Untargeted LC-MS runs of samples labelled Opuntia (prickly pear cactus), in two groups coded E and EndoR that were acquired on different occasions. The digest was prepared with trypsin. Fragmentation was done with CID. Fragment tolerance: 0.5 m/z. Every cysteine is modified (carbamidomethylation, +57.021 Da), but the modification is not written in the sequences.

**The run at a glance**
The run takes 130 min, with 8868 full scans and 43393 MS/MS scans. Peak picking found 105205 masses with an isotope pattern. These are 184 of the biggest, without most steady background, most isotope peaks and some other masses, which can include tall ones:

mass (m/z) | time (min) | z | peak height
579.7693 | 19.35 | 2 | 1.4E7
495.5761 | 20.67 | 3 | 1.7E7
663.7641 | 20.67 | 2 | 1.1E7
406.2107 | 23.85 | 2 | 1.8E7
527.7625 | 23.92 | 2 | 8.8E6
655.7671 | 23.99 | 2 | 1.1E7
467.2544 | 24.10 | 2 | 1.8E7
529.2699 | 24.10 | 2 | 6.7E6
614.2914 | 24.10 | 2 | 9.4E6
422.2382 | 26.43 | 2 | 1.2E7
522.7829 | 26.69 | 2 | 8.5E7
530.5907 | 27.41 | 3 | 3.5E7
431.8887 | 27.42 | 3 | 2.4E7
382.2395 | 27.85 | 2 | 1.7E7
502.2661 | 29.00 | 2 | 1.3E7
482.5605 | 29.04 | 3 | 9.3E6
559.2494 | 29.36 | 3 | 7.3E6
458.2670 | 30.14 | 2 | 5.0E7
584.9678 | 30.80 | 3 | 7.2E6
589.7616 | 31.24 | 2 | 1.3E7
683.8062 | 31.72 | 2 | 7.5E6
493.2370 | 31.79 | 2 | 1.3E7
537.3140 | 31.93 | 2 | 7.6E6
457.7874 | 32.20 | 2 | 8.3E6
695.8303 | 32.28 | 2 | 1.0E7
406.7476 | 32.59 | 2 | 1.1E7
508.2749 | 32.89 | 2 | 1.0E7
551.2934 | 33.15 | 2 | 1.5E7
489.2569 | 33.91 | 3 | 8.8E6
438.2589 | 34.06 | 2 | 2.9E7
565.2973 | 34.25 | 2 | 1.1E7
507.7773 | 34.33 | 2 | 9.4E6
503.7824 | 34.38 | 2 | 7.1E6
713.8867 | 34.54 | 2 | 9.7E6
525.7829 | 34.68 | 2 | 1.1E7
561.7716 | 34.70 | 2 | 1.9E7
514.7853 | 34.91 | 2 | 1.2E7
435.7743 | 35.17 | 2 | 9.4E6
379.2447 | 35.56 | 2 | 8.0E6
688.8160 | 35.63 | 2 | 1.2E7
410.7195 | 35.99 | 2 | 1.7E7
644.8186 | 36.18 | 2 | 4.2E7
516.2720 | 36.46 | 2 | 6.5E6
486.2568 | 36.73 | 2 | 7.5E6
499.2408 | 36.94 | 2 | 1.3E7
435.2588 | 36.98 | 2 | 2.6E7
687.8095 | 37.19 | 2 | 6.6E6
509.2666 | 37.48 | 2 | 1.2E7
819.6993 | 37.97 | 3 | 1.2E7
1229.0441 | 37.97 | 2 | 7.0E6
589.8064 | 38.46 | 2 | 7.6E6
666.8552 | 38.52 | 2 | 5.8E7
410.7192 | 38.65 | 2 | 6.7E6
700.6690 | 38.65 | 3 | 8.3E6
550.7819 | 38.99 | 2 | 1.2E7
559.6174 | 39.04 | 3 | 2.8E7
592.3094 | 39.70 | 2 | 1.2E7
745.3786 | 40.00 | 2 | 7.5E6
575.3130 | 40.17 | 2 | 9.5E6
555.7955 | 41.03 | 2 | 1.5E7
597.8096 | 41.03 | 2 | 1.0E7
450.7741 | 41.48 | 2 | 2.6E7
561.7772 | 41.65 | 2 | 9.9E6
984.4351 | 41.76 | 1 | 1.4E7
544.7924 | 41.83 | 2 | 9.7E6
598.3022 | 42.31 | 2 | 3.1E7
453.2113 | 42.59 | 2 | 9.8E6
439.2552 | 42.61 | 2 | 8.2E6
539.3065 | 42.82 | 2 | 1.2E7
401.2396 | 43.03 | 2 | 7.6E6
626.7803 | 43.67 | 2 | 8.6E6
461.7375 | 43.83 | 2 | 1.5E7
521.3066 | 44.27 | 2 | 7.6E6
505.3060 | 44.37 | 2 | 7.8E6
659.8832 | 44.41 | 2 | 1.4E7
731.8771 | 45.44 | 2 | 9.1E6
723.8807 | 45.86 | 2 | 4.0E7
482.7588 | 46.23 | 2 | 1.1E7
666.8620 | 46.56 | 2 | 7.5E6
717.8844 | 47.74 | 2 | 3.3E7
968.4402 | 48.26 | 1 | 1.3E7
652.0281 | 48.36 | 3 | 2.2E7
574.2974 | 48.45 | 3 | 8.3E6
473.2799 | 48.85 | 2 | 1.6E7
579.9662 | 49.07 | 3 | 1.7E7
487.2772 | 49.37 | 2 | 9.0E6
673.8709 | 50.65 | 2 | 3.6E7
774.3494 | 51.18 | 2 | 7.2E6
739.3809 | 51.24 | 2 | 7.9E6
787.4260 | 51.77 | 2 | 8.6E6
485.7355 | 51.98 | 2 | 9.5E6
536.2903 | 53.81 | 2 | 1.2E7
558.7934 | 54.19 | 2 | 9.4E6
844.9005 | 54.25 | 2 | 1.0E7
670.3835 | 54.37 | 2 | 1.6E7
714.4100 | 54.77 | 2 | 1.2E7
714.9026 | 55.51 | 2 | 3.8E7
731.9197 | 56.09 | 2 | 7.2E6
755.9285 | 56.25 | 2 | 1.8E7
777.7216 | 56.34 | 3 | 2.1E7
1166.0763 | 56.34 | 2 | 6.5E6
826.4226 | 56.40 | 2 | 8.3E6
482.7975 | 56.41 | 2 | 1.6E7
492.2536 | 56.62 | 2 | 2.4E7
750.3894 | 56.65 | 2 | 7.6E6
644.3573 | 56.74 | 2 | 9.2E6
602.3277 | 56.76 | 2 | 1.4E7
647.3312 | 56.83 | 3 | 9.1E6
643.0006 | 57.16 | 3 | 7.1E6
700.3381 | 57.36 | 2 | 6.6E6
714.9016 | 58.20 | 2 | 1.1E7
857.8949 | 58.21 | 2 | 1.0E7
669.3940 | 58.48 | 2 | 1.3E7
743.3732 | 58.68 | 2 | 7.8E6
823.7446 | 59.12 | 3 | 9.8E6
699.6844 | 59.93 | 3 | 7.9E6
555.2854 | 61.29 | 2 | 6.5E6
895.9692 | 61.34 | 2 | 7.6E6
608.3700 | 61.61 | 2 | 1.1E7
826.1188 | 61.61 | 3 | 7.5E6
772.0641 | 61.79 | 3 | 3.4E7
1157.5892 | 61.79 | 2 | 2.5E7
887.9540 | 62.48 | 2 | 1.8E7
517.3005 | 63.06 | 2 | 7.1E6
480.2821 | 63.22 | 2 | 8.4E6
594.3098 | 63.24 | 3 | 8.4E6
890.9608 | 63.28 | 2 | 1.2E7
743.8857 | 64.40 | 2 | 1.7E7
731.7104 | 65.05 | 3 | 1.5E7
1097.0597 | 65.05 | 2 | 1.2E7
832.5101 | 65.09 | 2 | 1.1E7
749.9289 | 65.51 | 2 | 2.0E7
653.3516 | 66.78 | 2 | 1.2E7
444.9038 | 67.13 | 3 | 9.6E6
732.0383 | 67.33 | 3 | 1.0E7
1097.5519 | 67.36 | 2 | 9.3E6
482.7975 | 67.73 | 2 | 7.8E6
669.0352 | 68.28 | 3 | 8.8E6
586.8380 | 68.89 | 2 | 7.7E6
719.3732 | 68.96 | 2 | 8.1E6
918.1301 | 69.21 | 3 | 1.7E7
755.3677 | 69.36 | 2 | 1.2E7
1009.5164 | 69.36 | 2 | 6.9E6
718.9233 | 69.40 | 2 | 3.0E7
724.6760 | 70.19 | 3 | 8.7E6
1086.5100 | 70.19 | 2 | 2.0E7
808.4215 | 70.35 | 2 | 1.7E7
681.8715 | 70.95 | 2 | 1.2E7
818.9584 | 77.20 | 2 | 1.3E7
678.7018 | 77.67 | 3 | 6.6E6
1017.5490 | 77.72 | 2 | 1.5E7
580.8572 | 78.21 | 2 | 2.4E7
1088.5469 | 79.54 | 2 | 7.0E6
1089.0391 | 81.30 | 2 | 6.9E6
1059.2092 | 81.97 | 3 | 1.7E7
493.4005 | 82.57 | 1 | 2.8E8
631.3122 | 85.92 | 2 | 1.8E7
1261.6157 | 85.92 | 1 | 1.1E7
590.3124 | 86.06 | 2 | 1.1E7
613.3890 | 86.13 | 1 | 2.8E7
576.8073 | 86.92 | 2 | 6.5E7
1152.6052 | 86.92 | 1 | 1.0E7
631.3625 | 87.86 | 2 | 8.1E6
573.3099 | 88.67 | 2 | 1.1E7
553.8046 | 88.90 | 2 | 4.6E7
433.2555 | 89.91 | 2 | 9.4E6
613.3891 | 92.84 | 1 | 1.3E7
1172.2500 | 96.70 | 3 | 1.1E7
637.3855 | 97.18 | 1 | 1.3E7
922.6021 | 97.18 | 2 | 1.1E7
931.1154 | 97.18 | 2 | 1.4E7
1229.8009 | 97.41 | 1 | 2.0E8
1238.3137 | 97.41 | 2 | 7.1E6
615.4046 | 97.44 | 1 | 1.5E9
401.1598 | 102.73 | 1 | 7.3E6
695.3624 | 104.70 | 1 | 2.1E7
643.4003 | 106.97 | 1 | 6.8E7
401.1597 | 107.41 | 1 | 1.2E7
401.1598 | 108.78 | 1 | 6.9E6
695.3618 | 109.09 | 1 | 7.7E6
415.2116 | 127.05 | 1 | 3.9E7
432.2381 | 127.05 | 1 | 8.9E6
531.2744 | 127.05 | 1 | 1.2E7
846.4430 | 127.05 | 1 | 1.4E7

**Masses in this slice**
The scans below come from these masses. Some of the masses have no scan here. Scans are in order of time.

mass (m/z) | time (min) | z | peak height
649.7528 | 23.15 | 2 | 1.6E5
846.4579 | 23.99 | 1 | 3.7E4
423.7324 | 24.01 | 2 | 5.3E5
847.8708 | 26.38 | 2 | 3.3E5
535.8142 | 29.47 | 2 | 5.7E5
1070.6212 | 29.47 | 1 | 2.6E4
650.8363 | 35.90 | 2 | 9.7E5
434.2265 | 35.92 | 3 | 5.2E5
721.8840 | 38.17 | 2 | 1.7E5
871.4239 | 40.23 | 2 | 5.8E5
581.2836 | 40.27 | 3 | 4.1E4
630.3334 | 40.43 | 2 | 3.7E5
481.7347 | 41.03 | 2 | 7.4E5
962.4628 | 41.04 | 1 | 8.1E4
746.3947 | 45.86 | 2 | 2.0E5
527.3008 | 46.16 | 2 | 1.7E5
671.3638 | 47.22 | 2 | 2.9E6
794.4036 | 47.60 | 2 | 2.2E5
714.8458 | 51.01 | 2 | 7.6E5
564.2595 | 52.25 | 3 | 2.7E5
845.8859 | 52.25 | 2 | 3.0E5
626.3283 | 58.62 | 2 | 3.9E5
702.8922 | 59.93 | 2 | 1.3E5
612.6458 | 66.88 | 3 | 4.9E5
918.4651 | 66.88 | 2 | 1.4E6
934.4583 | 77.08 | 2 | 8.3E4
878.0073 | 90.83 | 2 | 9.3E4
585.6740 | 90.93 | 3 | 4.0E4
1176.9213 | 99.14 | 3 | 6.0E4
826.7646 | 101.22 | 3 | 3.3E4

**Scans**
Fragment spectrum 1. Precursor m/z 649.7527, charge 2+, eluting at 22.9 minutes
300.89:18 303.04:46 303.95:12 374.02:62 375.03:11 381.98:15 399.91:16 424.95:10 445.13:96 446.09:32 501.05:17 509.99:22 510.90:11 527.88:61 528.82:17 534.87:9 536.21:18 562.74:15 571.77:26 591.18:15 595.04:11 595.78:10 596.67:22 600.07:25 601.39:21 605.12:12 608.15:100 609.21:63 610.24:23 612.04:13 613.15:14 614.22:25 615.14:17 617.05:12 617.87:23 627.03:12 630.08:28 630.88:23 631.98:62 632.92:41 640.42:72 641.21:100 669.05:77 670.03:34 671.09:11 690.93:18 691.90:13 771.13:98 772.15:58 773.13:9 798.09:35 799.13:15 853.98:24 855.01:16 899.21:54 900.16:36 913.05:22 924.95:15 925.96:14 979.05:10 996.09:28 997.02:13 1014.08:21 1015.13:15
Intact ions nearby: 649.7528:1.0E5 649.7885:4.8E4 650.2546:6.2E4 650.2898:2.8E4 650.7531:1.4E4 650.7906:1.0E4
Peptide: no peptide assigned

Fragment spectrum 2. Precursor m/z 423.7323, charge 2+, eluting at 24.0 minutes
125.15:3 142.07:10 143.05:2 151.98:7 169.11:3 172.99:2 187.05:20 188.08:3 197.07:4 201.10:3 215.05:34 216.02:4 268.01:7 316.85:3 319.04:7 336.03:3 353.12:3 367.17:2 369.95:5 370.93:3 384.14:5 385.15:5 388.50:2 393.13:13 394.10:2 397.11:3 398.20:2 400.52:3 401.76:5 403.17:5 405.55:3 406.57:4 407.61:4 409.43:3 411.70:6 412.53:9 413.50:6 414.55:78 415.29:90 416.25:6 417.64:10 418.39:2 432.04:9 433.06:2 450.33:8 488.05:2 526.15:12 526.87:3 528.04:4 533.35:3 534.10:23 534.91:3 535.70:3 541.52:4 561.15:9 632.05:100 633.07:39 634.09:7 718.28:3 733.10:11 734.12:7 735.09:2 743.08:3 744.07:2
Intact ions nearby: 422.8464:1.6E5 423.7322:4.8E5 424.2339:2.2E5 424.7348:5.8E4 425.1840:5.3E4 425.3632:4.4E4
Peptide: LTAEIGDK (98%)
Identified fragments: 632.05 is y6, 414.55 is p-H2O 2+, 633.07 is y6 iso1, 215.05 is b2, 187.05 is a2, 733.10 is y7, 561.15 is y5, 432.04 is y4, 268.01 is b3-H2O, 319.04 is y3, 734.12 is y7 iso1, 528.04 is b5, 197.07 is b2-H2O, 397.11 is b4-H2O, 433.06 is y4 iso1

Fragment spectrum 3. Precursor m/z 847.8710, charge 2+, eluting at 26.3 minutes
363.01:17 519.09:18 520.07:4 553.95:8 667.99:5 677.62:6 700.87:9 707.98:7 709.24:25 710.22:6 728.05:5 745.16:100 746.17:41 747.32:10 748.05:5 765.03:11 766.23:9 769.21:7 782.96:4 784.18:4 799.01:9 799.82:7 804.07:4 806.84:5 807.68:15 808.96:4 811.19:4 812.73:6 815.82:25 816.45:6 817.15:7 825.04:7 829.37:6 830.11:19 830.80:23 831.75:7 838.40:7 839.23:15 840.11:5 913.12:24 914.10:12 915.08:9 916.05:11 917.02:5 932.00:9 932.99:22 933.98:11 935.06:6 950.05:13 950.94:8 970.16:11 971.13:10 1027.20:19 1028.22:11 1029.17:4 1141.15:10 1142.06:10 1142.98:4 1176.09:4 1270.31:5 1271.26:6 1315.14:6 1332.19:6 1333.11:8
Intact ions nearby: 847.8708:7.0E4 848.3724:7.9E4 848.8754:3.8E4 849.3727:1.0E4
Peptide: YNM(ox)ENGGPAPEGVTDK (99%)
Identified fragments: 745.16 is y7, 746.17 is y7 iso1, 709.24 is y14 2+, 913.12 is y9, 932.99 is b9-NH3, 1027.20 is y11, 519.09 is y5, 363.01 is y3, 950.05 is b9, 914.10 is y9 iso1, 1028.22 is y11 iso1, 970.16 is y10, 933.98 is b9-NH3 iso1, 765.03 is b7-NH3, 1141.15 is y12, 799.01 is y8-NH3, 932.00 is b9-H2O, 950.94 is b9 iso1, 553.95 is b4, 707.98 is b6-NH3, 1332.19 is b13, 1315.14 is b13-NH3, 667.99 is b5, 1270.31 is y13, 728.05 is y7-NH3, 520.07 is y5 iso1, 1176.09 is b11

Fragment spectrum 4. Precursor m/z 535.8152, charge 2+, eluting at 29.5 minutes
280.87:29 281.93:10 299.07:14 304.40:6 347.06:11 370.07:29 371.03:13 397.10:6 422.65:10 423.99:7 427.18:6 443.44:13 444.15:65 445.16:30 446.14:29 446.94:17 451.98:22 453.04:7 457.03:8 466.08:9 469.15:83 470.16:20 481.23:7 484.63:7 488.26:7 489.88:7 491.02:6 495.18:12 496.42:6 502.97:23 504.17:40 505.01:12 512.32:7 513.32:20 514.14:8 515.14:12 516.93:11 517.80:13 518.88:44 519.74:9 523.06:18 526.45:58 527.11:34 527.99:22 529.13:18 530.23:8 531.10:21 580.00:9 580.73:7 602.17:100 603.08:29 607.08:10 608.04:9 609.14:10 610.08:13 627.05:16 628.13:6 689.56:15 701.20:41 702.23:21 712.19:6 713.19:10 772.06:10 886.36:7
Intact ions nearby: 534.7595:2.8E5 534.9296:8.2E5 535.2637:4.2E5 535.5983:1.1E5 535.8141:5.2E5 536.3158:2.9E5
Peptide: ALNAVASPTVK (99%)
Identified fragments: 602.17 is y6, 469.15 is b5, 444.15 is y4, 526.45 is p-H2O 2+, 701.20 is y7, 603.08 is y6 iso1, 370.07 is b4, 702.23 is y7 iso1, 531.10 is y5, 470.16 is b5 iso1, 299.07 is b3, 347.06 is y3, 609.14 is b7-H2O, 886.36 is y9, 427.18 is y4-NH3

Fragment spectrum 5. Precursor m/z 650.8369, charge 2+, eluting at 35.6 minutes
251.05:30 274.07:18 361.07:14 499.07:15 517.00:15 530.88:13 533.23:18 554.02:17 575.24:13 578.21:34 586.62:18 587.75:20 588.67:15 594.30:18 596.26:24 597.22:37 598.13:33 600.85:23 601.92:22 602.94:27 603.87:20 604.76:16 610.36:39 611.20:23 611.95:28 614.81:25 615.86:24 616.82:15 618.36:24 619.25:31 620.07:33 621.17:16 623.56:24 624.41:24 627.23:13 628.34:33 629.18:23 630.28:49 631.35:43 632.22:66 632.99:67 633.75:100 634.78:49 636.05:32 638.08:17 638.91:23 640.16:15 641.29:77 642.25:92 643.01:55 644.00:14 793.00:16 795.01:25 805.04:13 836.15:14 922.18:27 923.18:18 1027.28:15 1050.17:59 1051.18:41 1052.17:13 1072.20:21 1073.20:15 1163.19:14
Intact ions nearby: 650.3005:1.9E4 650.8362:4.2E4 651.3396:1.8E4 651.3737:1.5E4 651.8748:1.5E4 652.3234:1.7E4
Peptide: HLQEYLNEVR (99%)
Identified fragments: 1050.17 is y8, 630.28 is y5, 1051.18 is y8 iso1, 251.05 is b2, 922.18 is y7, 923.18 is y7 iso1, 274.07 is y2, 499.07 is y4-H2O, 517.00 is y4, 1027.28 is b8, 361.07 is b3-H2O

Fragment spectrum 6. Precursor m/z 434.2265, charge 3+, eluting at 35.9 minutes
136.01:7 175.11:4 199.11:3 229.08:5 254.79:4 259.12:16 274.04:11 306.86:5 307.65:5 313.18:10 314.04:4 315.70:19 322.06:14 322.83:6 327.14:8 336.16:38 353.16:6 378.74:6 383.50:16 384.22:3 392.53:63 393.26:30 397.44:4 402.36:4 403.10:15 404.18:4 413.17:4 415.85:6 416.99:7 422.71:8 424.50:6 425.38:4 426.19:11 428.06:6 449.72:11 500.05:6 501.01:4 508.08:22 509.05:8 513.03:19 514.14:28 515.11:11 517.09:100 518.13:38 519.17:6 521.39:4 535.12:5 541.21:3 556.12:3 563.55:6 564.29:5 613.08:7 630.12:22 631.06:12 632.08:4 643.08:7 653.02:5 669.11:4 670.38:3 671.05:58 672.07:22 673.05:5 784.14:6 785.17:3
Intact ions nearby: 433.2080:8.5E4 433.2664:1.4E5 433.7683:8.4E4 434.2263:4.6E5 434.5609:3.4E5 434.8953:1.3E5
The same neutral mass as scan 5, at another charge and at about the same time. The peaks in common include scan 5's y2, y4 and y5.
Peptide: HLQEYLNEVR (99%)
Identified fragments: 517.09 is y4, 392.53 is b6 2+, 671.05 is b5, 518.13 is y4 iso1, 336.16 is b5 2+, 514.14 is b8 2+, 672.07 is b5 iso1, 508.08 is b4, 630.12 is y5, 315.70 is y5 2+, 259.12 is y4 2+, 383.50 is b6-H2O 2+, 403.10 is y3, 631.06 is y5 iso1, 274.04 is y2, 449.72 is b7 2+, 509.05 is b4 iso1, 136.01 is imm(Y), 500.05 is y4-NH3, 175.11 is y1, 404.18 is y3 iso1

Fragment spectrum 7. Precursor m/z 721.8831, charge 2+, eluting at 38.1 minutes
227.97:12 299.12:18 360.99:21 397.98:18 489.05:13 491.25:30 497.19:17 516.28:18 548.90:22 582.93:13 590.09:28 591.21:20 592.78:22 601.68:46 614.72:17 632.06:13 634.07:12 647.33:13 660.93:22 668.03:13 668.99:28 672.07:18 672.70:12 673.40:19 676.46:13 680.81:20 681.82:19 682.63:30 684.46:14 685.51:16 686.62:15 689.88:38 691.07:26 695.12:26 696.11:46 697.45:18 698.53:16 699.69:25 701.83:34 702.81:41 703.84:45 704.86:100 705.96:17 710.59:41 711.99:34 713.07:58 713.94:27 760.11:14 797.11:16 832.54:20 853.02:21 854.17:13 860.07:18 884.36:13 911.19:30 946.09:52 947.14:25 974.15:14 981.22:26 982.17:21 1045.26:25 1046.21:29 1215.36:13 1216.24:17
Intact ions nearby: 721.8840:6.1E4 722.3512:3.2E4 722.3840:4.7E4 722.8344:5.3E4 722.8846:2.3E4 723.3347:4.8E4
Peptide: VQAVVGDLATQGER (99%)
Identified fragments: 946.09 is y9, 590.09 is y5, 668.99 is b7, 947.14 is y9 iso1, 1045.26 is y10, 660.93 is y6, 360.99 is y3, 672.07 is y13 2+, 397.98 is b4, 299.12 is b3, 497.19 is b5, 489.05 is y4, 1215.36 is y12, 227.97 is b2

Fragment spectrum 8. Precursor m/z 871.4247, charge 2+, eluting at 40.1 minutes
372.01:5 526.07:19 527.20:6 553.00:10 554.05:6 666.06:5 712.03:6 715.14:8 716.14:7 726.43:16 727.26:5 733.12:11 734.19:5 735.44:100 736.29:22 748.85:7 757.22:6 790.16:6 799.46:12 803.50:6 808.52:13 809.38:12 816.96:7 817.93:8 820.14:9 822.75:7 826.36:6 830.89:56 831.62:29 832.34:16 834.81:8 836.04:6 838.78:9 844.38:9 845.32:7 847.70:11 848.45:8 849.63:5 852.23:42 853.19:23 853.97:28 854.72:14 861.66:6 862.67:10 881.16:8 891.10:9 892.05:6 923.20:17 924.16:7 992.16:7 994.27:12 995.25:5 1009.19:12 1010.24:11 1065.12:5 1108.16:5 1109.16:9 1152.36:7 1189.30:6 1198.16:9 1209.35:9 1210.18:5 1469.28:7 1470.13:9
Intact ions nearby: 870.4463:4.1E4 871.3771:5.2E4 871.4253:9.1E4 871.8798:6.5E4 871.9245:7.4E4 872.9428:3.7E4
Peptide: SGQPYTVQTNIYAN(deam)GK (90%)
Identified fragments: 735.44 is y13 2+, 799.46 is y14 2+, 1009.19 is y9, 733.12 is b7, 553.00 is y5, 1209.35 is y11, 715.14 is b7-H2O, 881.16 is y8, 992.16 is y9-NH3, 1189.30 is b11, 790.16 is y14-H2O 2+, 372.01 is y4-H2O, 666.06 is y6, 734.19 is b7 iso1, 1210.18 is y11 iso1

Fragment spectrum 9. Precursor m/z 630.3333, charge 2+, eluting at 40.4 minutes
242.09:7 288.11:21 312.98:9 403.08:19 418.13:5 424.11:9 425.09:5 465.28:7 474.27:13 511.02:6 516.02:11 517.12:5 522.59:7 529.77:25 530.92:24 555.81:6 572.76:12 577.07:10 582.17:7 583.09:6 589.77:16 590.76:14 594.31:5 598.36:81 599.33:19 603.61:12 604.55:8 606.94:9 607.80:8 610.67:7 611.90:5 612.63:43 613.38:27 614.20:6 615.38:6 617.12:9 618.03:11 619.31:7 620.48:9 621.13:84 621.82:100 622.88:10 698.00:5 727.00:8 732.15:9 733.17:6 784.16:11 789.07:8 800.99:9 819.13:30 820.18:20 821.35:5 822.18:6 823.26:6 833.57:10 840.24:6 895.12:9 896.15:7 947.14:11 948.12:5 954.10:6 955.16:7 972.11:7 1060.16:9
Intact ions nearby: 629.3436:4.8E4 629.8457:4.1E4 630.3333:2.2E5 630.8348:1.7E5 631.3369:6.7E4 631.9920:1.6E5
Peptide: QALQSDTLDLR (99%)
Identified fragments: 621.13 is p-H2O 2+, 819.13 is y7, 288.11 is y2, 820.18 is y7 iso1, 403.08 is y3, 474.27 is y8 2+, 947.14 is y8, 516.02 is y4, 424.11 is b4-NH3, 312.98 is b3, 617.12 is y5, 732.15 is y6, 1060.16 is y9, 727.00 is b7-NH3, 955.16 is b9-NH3, 972.11 is b9, 840.24 is b8-NH3, 511.02 is b5-NH3, 954.10 is b9-H2O, 948.12 is y8 iso1, 517.12 is y4 iso1

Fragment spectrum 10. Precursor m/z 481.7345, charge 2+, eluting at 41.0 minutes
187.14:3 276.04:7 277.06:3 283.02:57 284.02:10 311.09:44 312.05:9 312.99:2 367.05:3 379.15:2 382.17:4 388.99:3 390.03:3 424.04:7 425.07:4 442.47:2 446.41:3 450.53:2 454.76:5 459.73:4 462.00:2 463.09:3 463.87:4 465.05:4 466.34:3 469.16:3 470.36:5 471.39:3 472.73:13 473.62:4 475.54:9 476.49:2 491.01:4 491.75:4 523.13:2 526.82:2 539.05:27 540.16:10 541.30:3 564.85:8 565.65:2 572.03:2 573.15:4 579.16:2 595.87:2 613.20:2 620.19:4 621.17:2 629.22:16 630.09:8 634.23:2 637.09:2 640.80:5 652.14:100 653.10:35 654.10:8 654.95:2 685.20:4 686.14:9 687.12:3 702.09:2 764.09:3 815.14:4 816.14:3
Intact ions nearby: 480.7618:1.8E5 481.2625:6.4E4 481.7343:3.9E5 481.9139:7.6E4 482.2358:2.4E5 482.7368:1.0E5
Peptide: FYLGDGYK (99%)
Identified fragments: 652.14 is y6, 283.02 is a2, 311.09 is b2, 539.05 is y5, 472.73 is p-H2O 2+, 540.16 is y5 iso1, 424.04 is b3, 465.05 is y4-NH3, 815.14 is y7, 367.05 is y3, 463.09 is b4-H2O, 634.23 is y6-H2O

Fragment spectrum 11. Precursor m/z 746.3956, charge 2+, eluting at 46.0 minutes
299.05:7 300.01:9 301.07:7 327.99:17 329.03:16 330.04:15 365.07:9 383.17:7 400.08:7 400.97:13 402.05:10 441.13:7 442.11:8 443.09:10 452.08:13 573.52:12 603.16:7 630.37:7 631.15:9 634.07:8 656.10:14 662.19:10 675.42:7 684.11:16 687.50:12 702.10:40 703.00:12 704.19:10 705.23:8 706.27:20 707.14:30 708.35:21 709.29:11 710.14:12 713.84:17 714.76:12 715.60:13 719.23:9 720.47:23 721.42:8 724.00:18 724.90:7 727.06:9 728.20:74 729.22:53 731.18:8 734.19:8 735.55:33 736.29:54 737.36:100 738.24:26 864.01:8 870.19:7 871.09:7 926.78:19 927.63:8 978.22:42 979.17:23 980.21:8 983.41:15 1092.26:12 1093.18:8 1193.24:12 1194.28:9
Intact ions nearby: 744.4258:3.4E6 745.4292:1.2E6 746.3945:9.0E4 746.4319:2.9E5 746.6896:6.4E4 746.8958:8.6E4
Peptide: QAVTNPTNTIFGTK (65%) / QAVTNPTNTLFGTK (25%)
Identified fragments (first sequence): 737.36 is p-H2O 2+, 978.22 is y9, 979.17 is y9 iso1, 452.08 is y4, 299.05 is b3, 400.08 is b4, 383.17 is b4-NH3, 441.13 is y8 2+

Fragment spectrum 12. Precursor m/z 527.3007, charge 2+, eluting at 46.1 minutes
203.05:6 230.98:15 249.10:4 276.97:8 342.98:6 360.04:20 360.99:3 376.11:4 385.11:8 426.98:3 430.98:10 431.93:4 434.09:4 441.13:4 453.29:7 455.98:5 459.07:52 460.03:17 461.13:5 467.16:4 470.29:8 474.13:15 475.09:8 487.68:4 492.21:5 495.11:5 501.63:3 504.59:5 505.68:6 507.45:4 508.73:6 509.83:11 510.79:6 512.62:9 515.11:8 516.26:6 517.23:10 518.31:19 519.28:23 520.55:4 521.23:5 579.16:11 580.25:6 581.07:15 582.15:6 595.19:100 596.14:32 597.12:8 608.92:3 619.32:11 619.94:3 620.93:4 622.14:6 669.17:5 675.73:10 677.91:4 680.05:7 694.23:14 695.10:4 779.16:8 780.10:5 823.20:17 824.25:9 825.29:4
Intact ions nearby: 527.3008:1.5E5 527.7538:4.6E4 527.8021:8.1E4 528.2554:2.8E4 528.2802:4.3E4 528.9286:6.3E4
Peptide: TEEVPLPLR (95%)
Identified fragments: 595.19 is y5, 459.07 is b4, 596.14 is y5 iso1, 360.04 is b3, 518.31 is p-H2O 2+, 460.03 is b4 iso1, 230.98 is b2, 694.23 is y6, 385.11 is y3, 203.05 is a2, 669.17 is b6, 441.13 is b4-H2O, 695.10 is y6 iso1, 360.99 is b3 iso1

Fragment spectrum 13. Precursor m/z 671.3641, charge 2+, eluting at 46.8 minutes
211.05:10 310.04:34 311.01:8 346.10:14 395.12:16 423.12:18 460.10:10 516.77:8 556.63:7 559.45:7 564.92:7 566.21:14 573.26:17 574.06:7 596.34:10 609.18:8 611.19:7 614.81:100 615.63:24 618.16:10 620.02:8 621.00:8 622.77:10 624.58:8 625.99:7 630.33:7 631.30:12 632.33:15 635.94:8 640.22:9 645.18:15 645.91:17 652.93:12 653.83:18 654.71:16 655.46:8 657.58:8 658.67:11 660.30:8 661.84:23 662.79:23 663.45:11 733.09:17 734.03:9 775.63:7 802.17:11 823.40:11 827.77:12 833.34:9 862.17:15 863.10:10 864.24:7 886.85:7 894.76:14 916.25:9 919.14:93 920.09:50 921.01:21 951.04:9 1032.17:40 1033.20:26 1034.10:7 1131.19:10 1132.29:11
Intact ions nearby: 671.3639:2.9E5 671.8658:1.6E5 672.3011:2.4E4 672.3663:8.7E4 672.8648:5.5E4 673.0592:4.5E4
Peptide: LPVLGECNIGAAK (99%)
Identified fragments: 614.81 is y12 2+, 919.14 is y9, 920.09 is y9 iso1, 1032.17 is y10, 310.04 is b3, 1033.20 is y10 iso1, 423.12 is b4, 573.26 is y6, 733.09 is y7, 395.12 is a4, 862.17 is y8, 566.21 is y11 2+, 346.10 is y4, 1131.19 is y11, 211.05 is b2, 460.10 is y9 2+, 863.10 is y8 iso1, 734.03 is y7 iso1, 609.18 is b6, 516.77 is y10 2+, 574.06 is y6 iso1

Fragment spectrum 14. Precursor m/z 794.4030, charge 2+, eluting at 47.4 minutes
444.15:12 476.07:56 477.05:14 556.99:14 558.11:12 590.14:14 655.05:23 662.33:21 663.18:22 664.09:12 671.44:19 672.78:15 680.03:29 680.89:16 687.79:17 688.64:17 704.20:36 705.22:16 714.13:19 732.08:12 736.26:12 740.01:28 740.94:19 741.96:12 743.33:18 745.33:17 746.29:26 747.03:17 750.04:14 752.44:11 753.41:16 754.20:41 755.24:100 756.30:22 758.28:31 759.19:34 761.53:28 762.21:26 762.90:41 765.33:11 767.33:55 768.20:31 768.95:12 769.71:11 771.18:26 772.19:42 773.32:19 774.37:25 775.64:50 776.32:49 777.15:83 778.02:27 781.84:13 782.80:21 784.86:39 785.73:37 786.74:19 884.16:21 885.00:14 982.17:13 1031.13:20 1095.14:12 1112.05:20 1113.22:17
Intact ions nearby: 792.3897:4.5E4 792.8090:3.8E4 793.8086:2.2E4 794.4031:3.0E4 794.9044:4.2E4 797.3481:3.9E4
Peptide: DIQEANNVDISTLR (90%)
Identified fragments: 476.07 is y4, 704.20 is y6, 884.16 is b8, 705.22 is y6 iso1, 477.05 is y4 iso1, 556.99 is b5, 885.00 is b8 iso1, 982.17 is b9-NH3

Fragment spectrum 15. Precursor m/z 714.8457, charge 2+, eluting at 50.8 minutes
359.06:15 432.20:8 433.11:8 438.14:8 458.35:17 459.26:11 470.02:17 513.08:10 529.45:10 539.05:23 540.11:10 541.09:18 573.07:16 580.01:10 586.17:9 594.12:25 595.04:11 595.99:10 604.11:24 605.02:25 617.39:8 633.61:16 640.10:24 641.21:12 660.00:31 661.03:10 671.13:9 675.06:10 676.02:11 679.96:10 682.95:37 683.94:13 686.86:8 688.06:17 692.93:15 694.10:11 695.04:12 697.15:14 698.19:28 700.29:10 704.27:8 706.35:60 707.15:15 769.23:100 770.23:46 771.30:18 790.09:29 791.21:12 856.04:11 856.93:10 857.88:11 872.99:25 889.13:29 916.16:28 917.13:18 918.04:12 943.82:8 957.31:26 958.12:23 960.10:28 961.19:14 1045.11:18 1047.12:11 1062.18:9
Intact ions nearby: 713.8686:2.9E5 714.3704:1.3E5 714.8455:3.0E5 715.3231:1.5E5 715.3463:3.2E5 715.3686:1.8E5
Peptide: YGYEM(ox)PVDVLAR (99%)
Identified fragments: 769.23 is y7, 770.23 is y7 iso1, 660.00 is b5, 916.16 is y8, 917.13 is y8 iso1, 573.07 is y5, 359.06 is y3, 856.04 is b7, 513.08 is b4, 661.03 is b5 iso1

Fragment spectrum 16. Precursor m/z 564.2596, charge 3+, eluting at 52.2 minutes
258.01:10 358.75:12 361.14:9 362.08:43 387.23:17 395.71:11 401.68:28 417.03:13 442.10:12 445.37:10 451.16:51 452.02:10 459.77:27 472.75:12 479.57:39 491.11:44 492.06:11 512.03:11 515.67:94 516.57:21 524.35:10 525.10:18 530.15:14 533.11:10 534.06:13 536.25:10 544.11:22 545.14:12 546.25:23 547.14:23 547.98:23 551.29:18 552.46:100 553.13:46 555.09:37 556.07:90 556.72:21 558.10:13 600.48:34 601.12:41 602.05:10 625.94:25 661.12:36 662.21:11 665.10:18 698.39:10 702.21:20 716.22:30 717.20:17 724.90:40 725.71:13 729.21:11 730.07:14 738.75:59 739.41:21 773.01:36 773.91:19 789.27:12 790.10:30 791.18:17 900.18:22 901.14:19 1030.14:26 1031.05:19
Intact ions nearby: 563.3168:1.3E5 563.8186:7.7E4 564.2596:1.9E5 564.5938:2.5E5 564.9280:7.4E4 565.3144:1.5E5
Peptide: TFM(ox)ETFQEVAESQK (99%)
Identified fragments: 515.67 is b8 2+, 556.07 is b9-H2O 2+, 451.16 is b7 2+, 491.11 is y4, 362.08 is y3, 601.12 is b10 2+, 661.12 is y6, 773.01 is b6 or b13 2+, 790.10 is y7, 459.77 is y8 2+, 1030.14 is b8, 625.94 is b5, 1031.05 is b8 iso1, 665.10 is b11 2+, 525.10 is b4, 791.18 is y7 iso1, 558.10 is p-H2O 3+, 442.10 is b7-H2O 2+, 492.06 is y4 iso1, 395.71 is y7 2+ or b3, 662.21 is y6 iso1, 533.11 is y9 2+

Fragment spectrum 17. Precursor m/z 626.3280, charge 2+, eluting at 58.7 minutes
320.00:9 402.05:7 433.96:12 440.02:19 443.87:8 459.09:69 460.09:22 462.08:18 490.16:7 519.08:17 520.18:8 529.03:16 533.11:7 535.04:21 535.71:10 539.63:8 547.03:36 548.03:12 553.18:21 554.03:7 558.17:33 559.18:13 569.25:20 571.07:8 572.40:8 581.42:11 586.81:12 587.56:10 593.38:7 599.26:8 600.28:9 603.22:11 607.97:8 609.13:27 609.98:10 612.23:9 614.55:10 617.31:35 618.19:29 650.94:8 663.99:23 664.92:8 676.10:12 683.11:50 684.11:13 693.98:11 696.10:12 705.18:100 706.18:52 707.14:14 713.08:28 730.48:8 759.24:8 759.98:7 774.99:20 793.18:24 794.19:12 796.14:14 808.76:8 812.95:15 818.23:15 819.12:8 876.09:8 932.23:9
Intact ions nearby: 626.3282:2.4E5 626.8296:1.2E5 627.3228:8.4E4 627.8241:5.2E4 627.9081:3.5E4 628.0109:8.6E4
Peptide: FGDGGIFVGNLR (99%)
Identified fragments: 705.18 is y6, 459.09 is y4, 706.18 is y6 iso1, 547.03 is b6, 617.31 is p-H2O 2+, 558.17 is y5, 793.18 is b8, 460.09 is y4 iso1, 529.03 is b6-H2O, 818.23 is y7, 559.18 is y5 iso1, 794.19 is b8 iso1, 433.96 is b5, 548.03 is b6 iso1, 676.10 is b7-H2O, 932.23 is y9, 320.00 is b3, 819.12 is y7 iso1, 402.05 is y3

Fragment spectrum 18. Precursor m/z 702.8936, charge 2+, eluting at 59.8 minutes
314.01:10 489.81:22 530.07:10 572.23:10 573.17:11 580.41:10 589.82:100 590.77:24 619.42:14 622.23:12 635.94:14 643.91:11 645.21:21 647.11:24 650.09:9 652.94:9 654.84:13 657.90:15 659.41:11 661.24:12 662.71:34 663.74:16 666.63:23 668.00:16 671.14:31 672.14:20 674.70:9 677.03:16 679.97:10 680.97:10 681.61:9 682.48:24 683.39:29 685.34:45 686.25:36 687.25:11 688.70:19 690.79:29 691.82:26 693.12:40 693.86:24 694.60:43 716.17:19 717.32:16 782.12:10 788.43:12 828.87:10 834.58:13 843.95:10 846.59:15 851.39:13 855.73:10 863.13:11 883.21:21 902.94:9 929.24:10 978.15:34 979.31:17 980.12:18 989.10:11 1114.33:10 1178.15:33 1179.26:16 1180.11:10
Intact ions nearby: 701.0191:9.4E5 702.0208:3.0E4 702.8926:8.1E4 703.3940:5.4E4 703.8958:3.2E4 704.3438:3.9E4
Peptide: LISLDM(ox)GSLLAGAK (99%)
Identified fragments: 589.82 is y12 2+, 694.60 is p-NH3 2+, 978.15 is y10, 1178.15 is y12, 671.14 is b6-H2O, 693.86 is p-H2O 2+, 716.17 is y8, 979.31 is y10 iso1, 1179.26 is y12 iso1, 863.13 is y9, 572.23 is y6, 314.01 is b3

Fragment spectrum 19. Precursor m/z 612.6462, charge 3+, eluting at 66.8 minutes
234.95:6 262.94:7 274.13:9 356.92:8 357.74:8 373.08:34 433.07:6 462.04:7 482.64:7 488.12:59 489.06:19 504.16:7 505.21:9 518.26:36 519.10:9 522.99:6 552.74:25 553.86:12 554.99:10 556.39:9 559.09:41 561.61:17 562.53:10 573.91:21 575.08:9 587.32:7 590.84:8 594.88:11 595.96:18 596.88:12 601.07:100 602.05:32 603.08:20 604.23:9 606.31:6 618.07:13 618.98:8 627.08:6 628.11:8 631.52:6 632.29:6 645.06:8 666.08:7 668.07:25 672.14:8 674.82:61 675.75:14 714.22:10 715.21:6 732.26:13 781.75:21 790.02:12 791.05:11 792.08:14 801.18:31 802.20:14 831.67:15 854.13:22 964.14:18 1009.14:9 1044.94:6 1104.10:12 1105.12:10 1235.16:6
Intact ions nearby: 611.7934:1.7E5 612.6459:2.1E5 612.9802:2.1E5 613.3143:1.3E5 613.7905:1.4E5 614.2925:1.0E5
Peptide: APEYLAM(ox)NESLLDVVR (99%)
Identified fragments: 601.07 is y5, 674.82 is b12 2+, 488.12 is y4, 518.26 is b9 2+, 373.08 is y3, 602.05 is y5 iso1, 801.18 is y7, 552.74 is b10-H2O 2+, 781.75 is b14 2+, 573.91 is b5, 489.06 is y4 iso1, 595.96 is y10 2+, 561.61 is b10 2+, 831.67 is b15 2+, 792.08 is b7, 802.20 is y7 iso1, 618.07 is b11 2+, 732.26 is b13 2+, 714.22 is y6, 274.13 is y2, 575.08 is b5 iso1, 357.74 is y6 2+, 645.06 is b6, 627.08 is b6-H2O, 715.21 is y6 iso1, 631.52 is y11 2+, 522.99 is y9 2+, 1235.16 is b11

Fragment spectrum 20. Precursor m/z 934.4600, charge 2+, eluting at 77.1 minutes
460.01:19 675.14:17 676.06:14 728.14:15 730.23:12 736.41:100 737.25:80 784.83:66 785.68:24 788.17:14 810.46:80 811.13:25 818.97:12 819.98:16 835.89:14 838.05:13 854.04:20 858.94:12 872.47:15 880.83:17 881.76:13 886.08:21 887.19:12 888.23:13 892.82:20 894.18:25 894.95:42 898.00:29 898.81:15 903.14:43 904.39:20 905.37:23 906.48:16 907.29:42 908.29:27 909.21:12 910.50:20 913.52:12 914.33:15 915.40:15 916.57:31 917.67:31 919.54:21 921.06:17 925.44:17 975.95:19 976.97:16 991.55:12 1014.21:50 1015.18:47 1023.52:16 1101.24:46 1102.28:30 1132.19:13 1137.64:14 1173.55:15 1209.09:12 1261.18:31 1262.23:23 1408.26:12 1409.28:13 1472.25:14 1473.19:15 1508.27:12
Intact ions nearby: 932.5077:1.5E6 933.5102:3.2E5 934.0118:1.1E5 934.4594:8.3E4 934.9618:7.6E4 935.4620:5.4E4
Peptide: WLCFCSPELSNIITK (99%)
Identified fragments: 784.83 is y13 2+, 1014.21 is y9, 1101.24 is y10, 1261.18 is y11, 1102.28 is y10 iso1, 854.04 is b6, 460.01 is b3, 675.14 is y6, 925.44 is p-H2O 2+, 835.89 is b6-H2O, 788.17 is y7, 1409.28 is y12 iso1, 1408.26 is y12

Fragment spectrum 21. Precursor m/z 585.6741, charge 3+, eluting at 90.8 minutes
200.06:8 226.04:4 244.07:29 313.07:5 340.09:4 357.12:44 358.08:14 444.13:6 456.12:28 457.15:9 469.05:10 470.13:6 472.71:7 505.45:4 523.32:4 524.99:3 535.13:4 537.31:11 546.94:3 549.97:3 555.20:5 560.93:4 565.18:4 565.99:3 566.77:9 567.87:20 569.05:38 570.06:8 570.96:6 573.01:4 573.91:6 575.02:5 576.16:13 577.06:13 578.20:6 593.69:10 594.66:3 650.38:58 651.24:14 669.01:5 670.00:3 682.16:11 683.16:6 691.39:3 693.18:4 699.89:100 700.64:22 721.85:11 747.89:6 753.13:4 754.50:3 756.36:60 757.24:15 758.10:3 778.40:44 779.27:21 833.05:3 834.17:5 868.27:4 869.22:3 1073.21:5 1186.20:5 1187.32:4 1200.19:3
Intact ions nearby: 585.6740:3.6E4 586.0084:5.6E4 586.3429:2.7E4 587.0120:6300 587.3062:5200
Peptide: AQLGVEAFADALLVIPK (99%)
Identified fragments: 699.89 is b14 2+, 756.36 is b15 2+, 650.38 is b13 2+, 357.12 is y3, 778.40 is y15 2+, 569.05 is y5, 244.07 is y2, 456.12 is y4, 358.08 is y3 iso1, 537.31 is b11 2+, 721.85 is y14 2+, 682.16 is y6, 593.69 is b12 2+, 469.05 is b5, 457.15 is y4 iso1, 570.06 is y5 iso1, 200.06 is b2, 444.13 is b9 2+, 683.16 is y6 iso1, 1073.21 is b11, 313.07 is b3, 340.09 is y3-NH3, 693.18 is y13 2+, 868.27 is y8

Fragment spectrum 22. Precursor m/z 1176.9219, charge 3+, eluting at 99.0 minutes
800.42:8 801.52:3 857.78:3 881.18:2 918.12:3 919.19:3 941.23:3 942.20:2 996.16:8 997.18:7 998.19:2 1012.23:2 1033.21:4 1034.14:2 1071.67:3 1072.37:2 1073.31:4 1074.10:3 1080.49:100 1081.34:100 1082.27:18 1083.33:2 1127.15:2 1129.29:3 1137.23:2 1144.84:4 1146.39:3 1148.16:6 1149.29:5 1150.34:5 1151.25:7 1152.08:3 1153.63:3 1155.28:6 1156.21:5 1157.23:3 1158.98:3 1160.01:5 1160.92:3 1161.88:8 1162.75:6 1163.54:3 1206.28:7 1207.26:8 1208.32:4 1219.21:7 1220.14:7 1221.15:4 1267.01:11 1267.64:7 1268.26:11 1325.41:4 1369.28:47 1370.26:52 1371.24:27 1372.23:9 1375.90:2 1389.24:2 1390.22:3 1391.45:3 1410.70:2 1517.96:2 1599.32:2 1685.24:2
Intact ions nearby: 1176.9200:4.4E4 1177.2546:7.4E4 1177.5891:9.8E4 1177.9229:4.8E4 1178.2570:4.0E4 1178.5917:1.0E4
Peptide: VAGGPLGEVTDPLYPGGSFDPLGLAEDPEAFAELK (90%)
Identified fragments: 1080.49 is y21 2+, 1369.28 is b14, 1267.01 is y24 2+, 996.16 is b11, 1161.88 is y22 2+, 1219.21 is y11, 1206.28 is b13, 1220.14 is y11 iso1, 1148.16 is y10, 1389.24 is y13, 881.18 is b10

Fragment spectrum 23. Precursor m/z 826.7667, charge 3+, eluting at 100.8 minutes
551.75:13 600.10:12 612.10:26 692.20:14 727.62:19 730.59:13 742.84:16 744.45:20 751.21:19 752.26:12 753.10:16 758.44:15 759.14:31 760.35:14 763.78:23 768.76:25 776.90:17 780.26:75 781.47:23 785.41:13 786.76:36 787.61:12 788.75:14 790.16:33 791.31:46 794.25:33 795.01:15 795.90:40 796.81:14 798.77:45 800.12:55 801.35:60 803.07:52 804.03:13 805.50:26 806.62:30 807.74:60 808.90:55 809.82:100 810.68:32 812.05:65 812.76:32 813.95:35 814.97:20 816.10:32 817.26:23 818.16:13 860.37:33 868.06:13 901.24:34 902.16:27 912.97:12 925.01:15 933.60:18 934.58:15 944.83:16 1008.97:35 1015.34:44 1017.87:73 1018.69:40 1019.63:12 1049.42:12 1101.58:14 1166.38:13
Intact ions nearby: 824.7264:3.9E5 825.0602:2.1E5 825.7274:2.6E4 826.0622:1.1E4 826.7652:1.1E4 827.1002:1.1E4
Peptide: DLSQPIDVPLLDATVAAFYGTGSK (90%)
Identified fragments: 1017.87 is y20 2+, 1015.34 is b19 2+, 901.24 is y9, 860.37 is b17 2+, 816.10 is b16-H2O 2+, 759.14 is y7, 1101.58 is y11, 912.97 is y18 2+

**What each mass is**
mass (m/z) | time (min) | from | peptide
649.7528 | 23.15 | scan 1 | unknown
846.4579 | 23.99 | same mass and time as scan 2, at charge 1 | LTAEIGDK
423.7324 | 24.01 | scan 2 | LTAEIGDK
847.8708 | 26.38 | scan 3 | YNM(ox)ENGGPAPEGVTDK
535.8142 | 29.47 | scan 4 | ALNAVASPTVK
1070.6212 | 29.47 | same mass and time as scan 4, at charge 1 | ALNAVASPTVK
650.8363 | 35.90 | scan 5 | HLQEYLNEVR
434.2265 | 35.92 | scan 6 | HLQEYLNEVR
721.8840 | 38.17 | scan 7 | VQAVVGDLATQGER
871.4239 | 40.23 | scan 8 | SGQPYTVQTNIYAN(deam)GK
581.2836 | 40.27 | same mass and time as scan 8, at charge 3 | SGQPYTVQTNIYAN(deam)GK
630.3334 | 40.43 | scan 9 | QALQSDTLDLR
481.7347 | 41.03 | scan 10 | FYLGDGYK
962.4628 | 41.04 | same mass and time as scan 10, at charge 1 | FYLGDGYK
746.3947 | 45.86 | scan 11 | QAVTNPTNTIFGTK (I or L uncertain)
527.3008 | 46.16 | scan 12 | TEEVPLPLR
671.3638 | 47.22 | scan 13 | LPVLGECNIGAAK
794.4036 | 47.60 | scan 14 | DIQEANNVDISTLR
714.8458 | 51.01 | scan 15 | YGYEM(ox)PVDVLAR
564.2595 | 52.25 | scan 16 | TFM(ox)ETFQEVAESQK
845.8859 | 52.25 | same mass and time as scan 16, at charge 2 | TFM(ox)ETFQEVAESQK
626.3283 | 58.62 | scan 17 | FGDGGIFVGNLR
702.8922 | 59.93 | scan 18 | LISLDM(ox)GSLLAGAK
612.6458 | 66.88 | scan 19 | APEYLAM(ox)NESLLDVVR
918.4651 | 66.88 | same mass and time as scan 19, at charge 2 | APEYLAM(ox)NESLLDVVR
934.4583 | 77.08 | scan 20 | WLCFCSPELSNIITK
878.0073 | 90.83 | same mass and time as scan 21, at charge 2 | AQLGVEAFADALLVIPK
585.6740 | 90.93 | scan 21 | AQLGVEAFADALLVIPK
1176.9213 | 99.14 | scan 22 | VAGGPLGEVTDPLYPGGSFDPLGLAEDPEAFAELK
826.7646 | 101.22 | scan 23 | DLSQPIDVPLLDATVAAFYGTGSK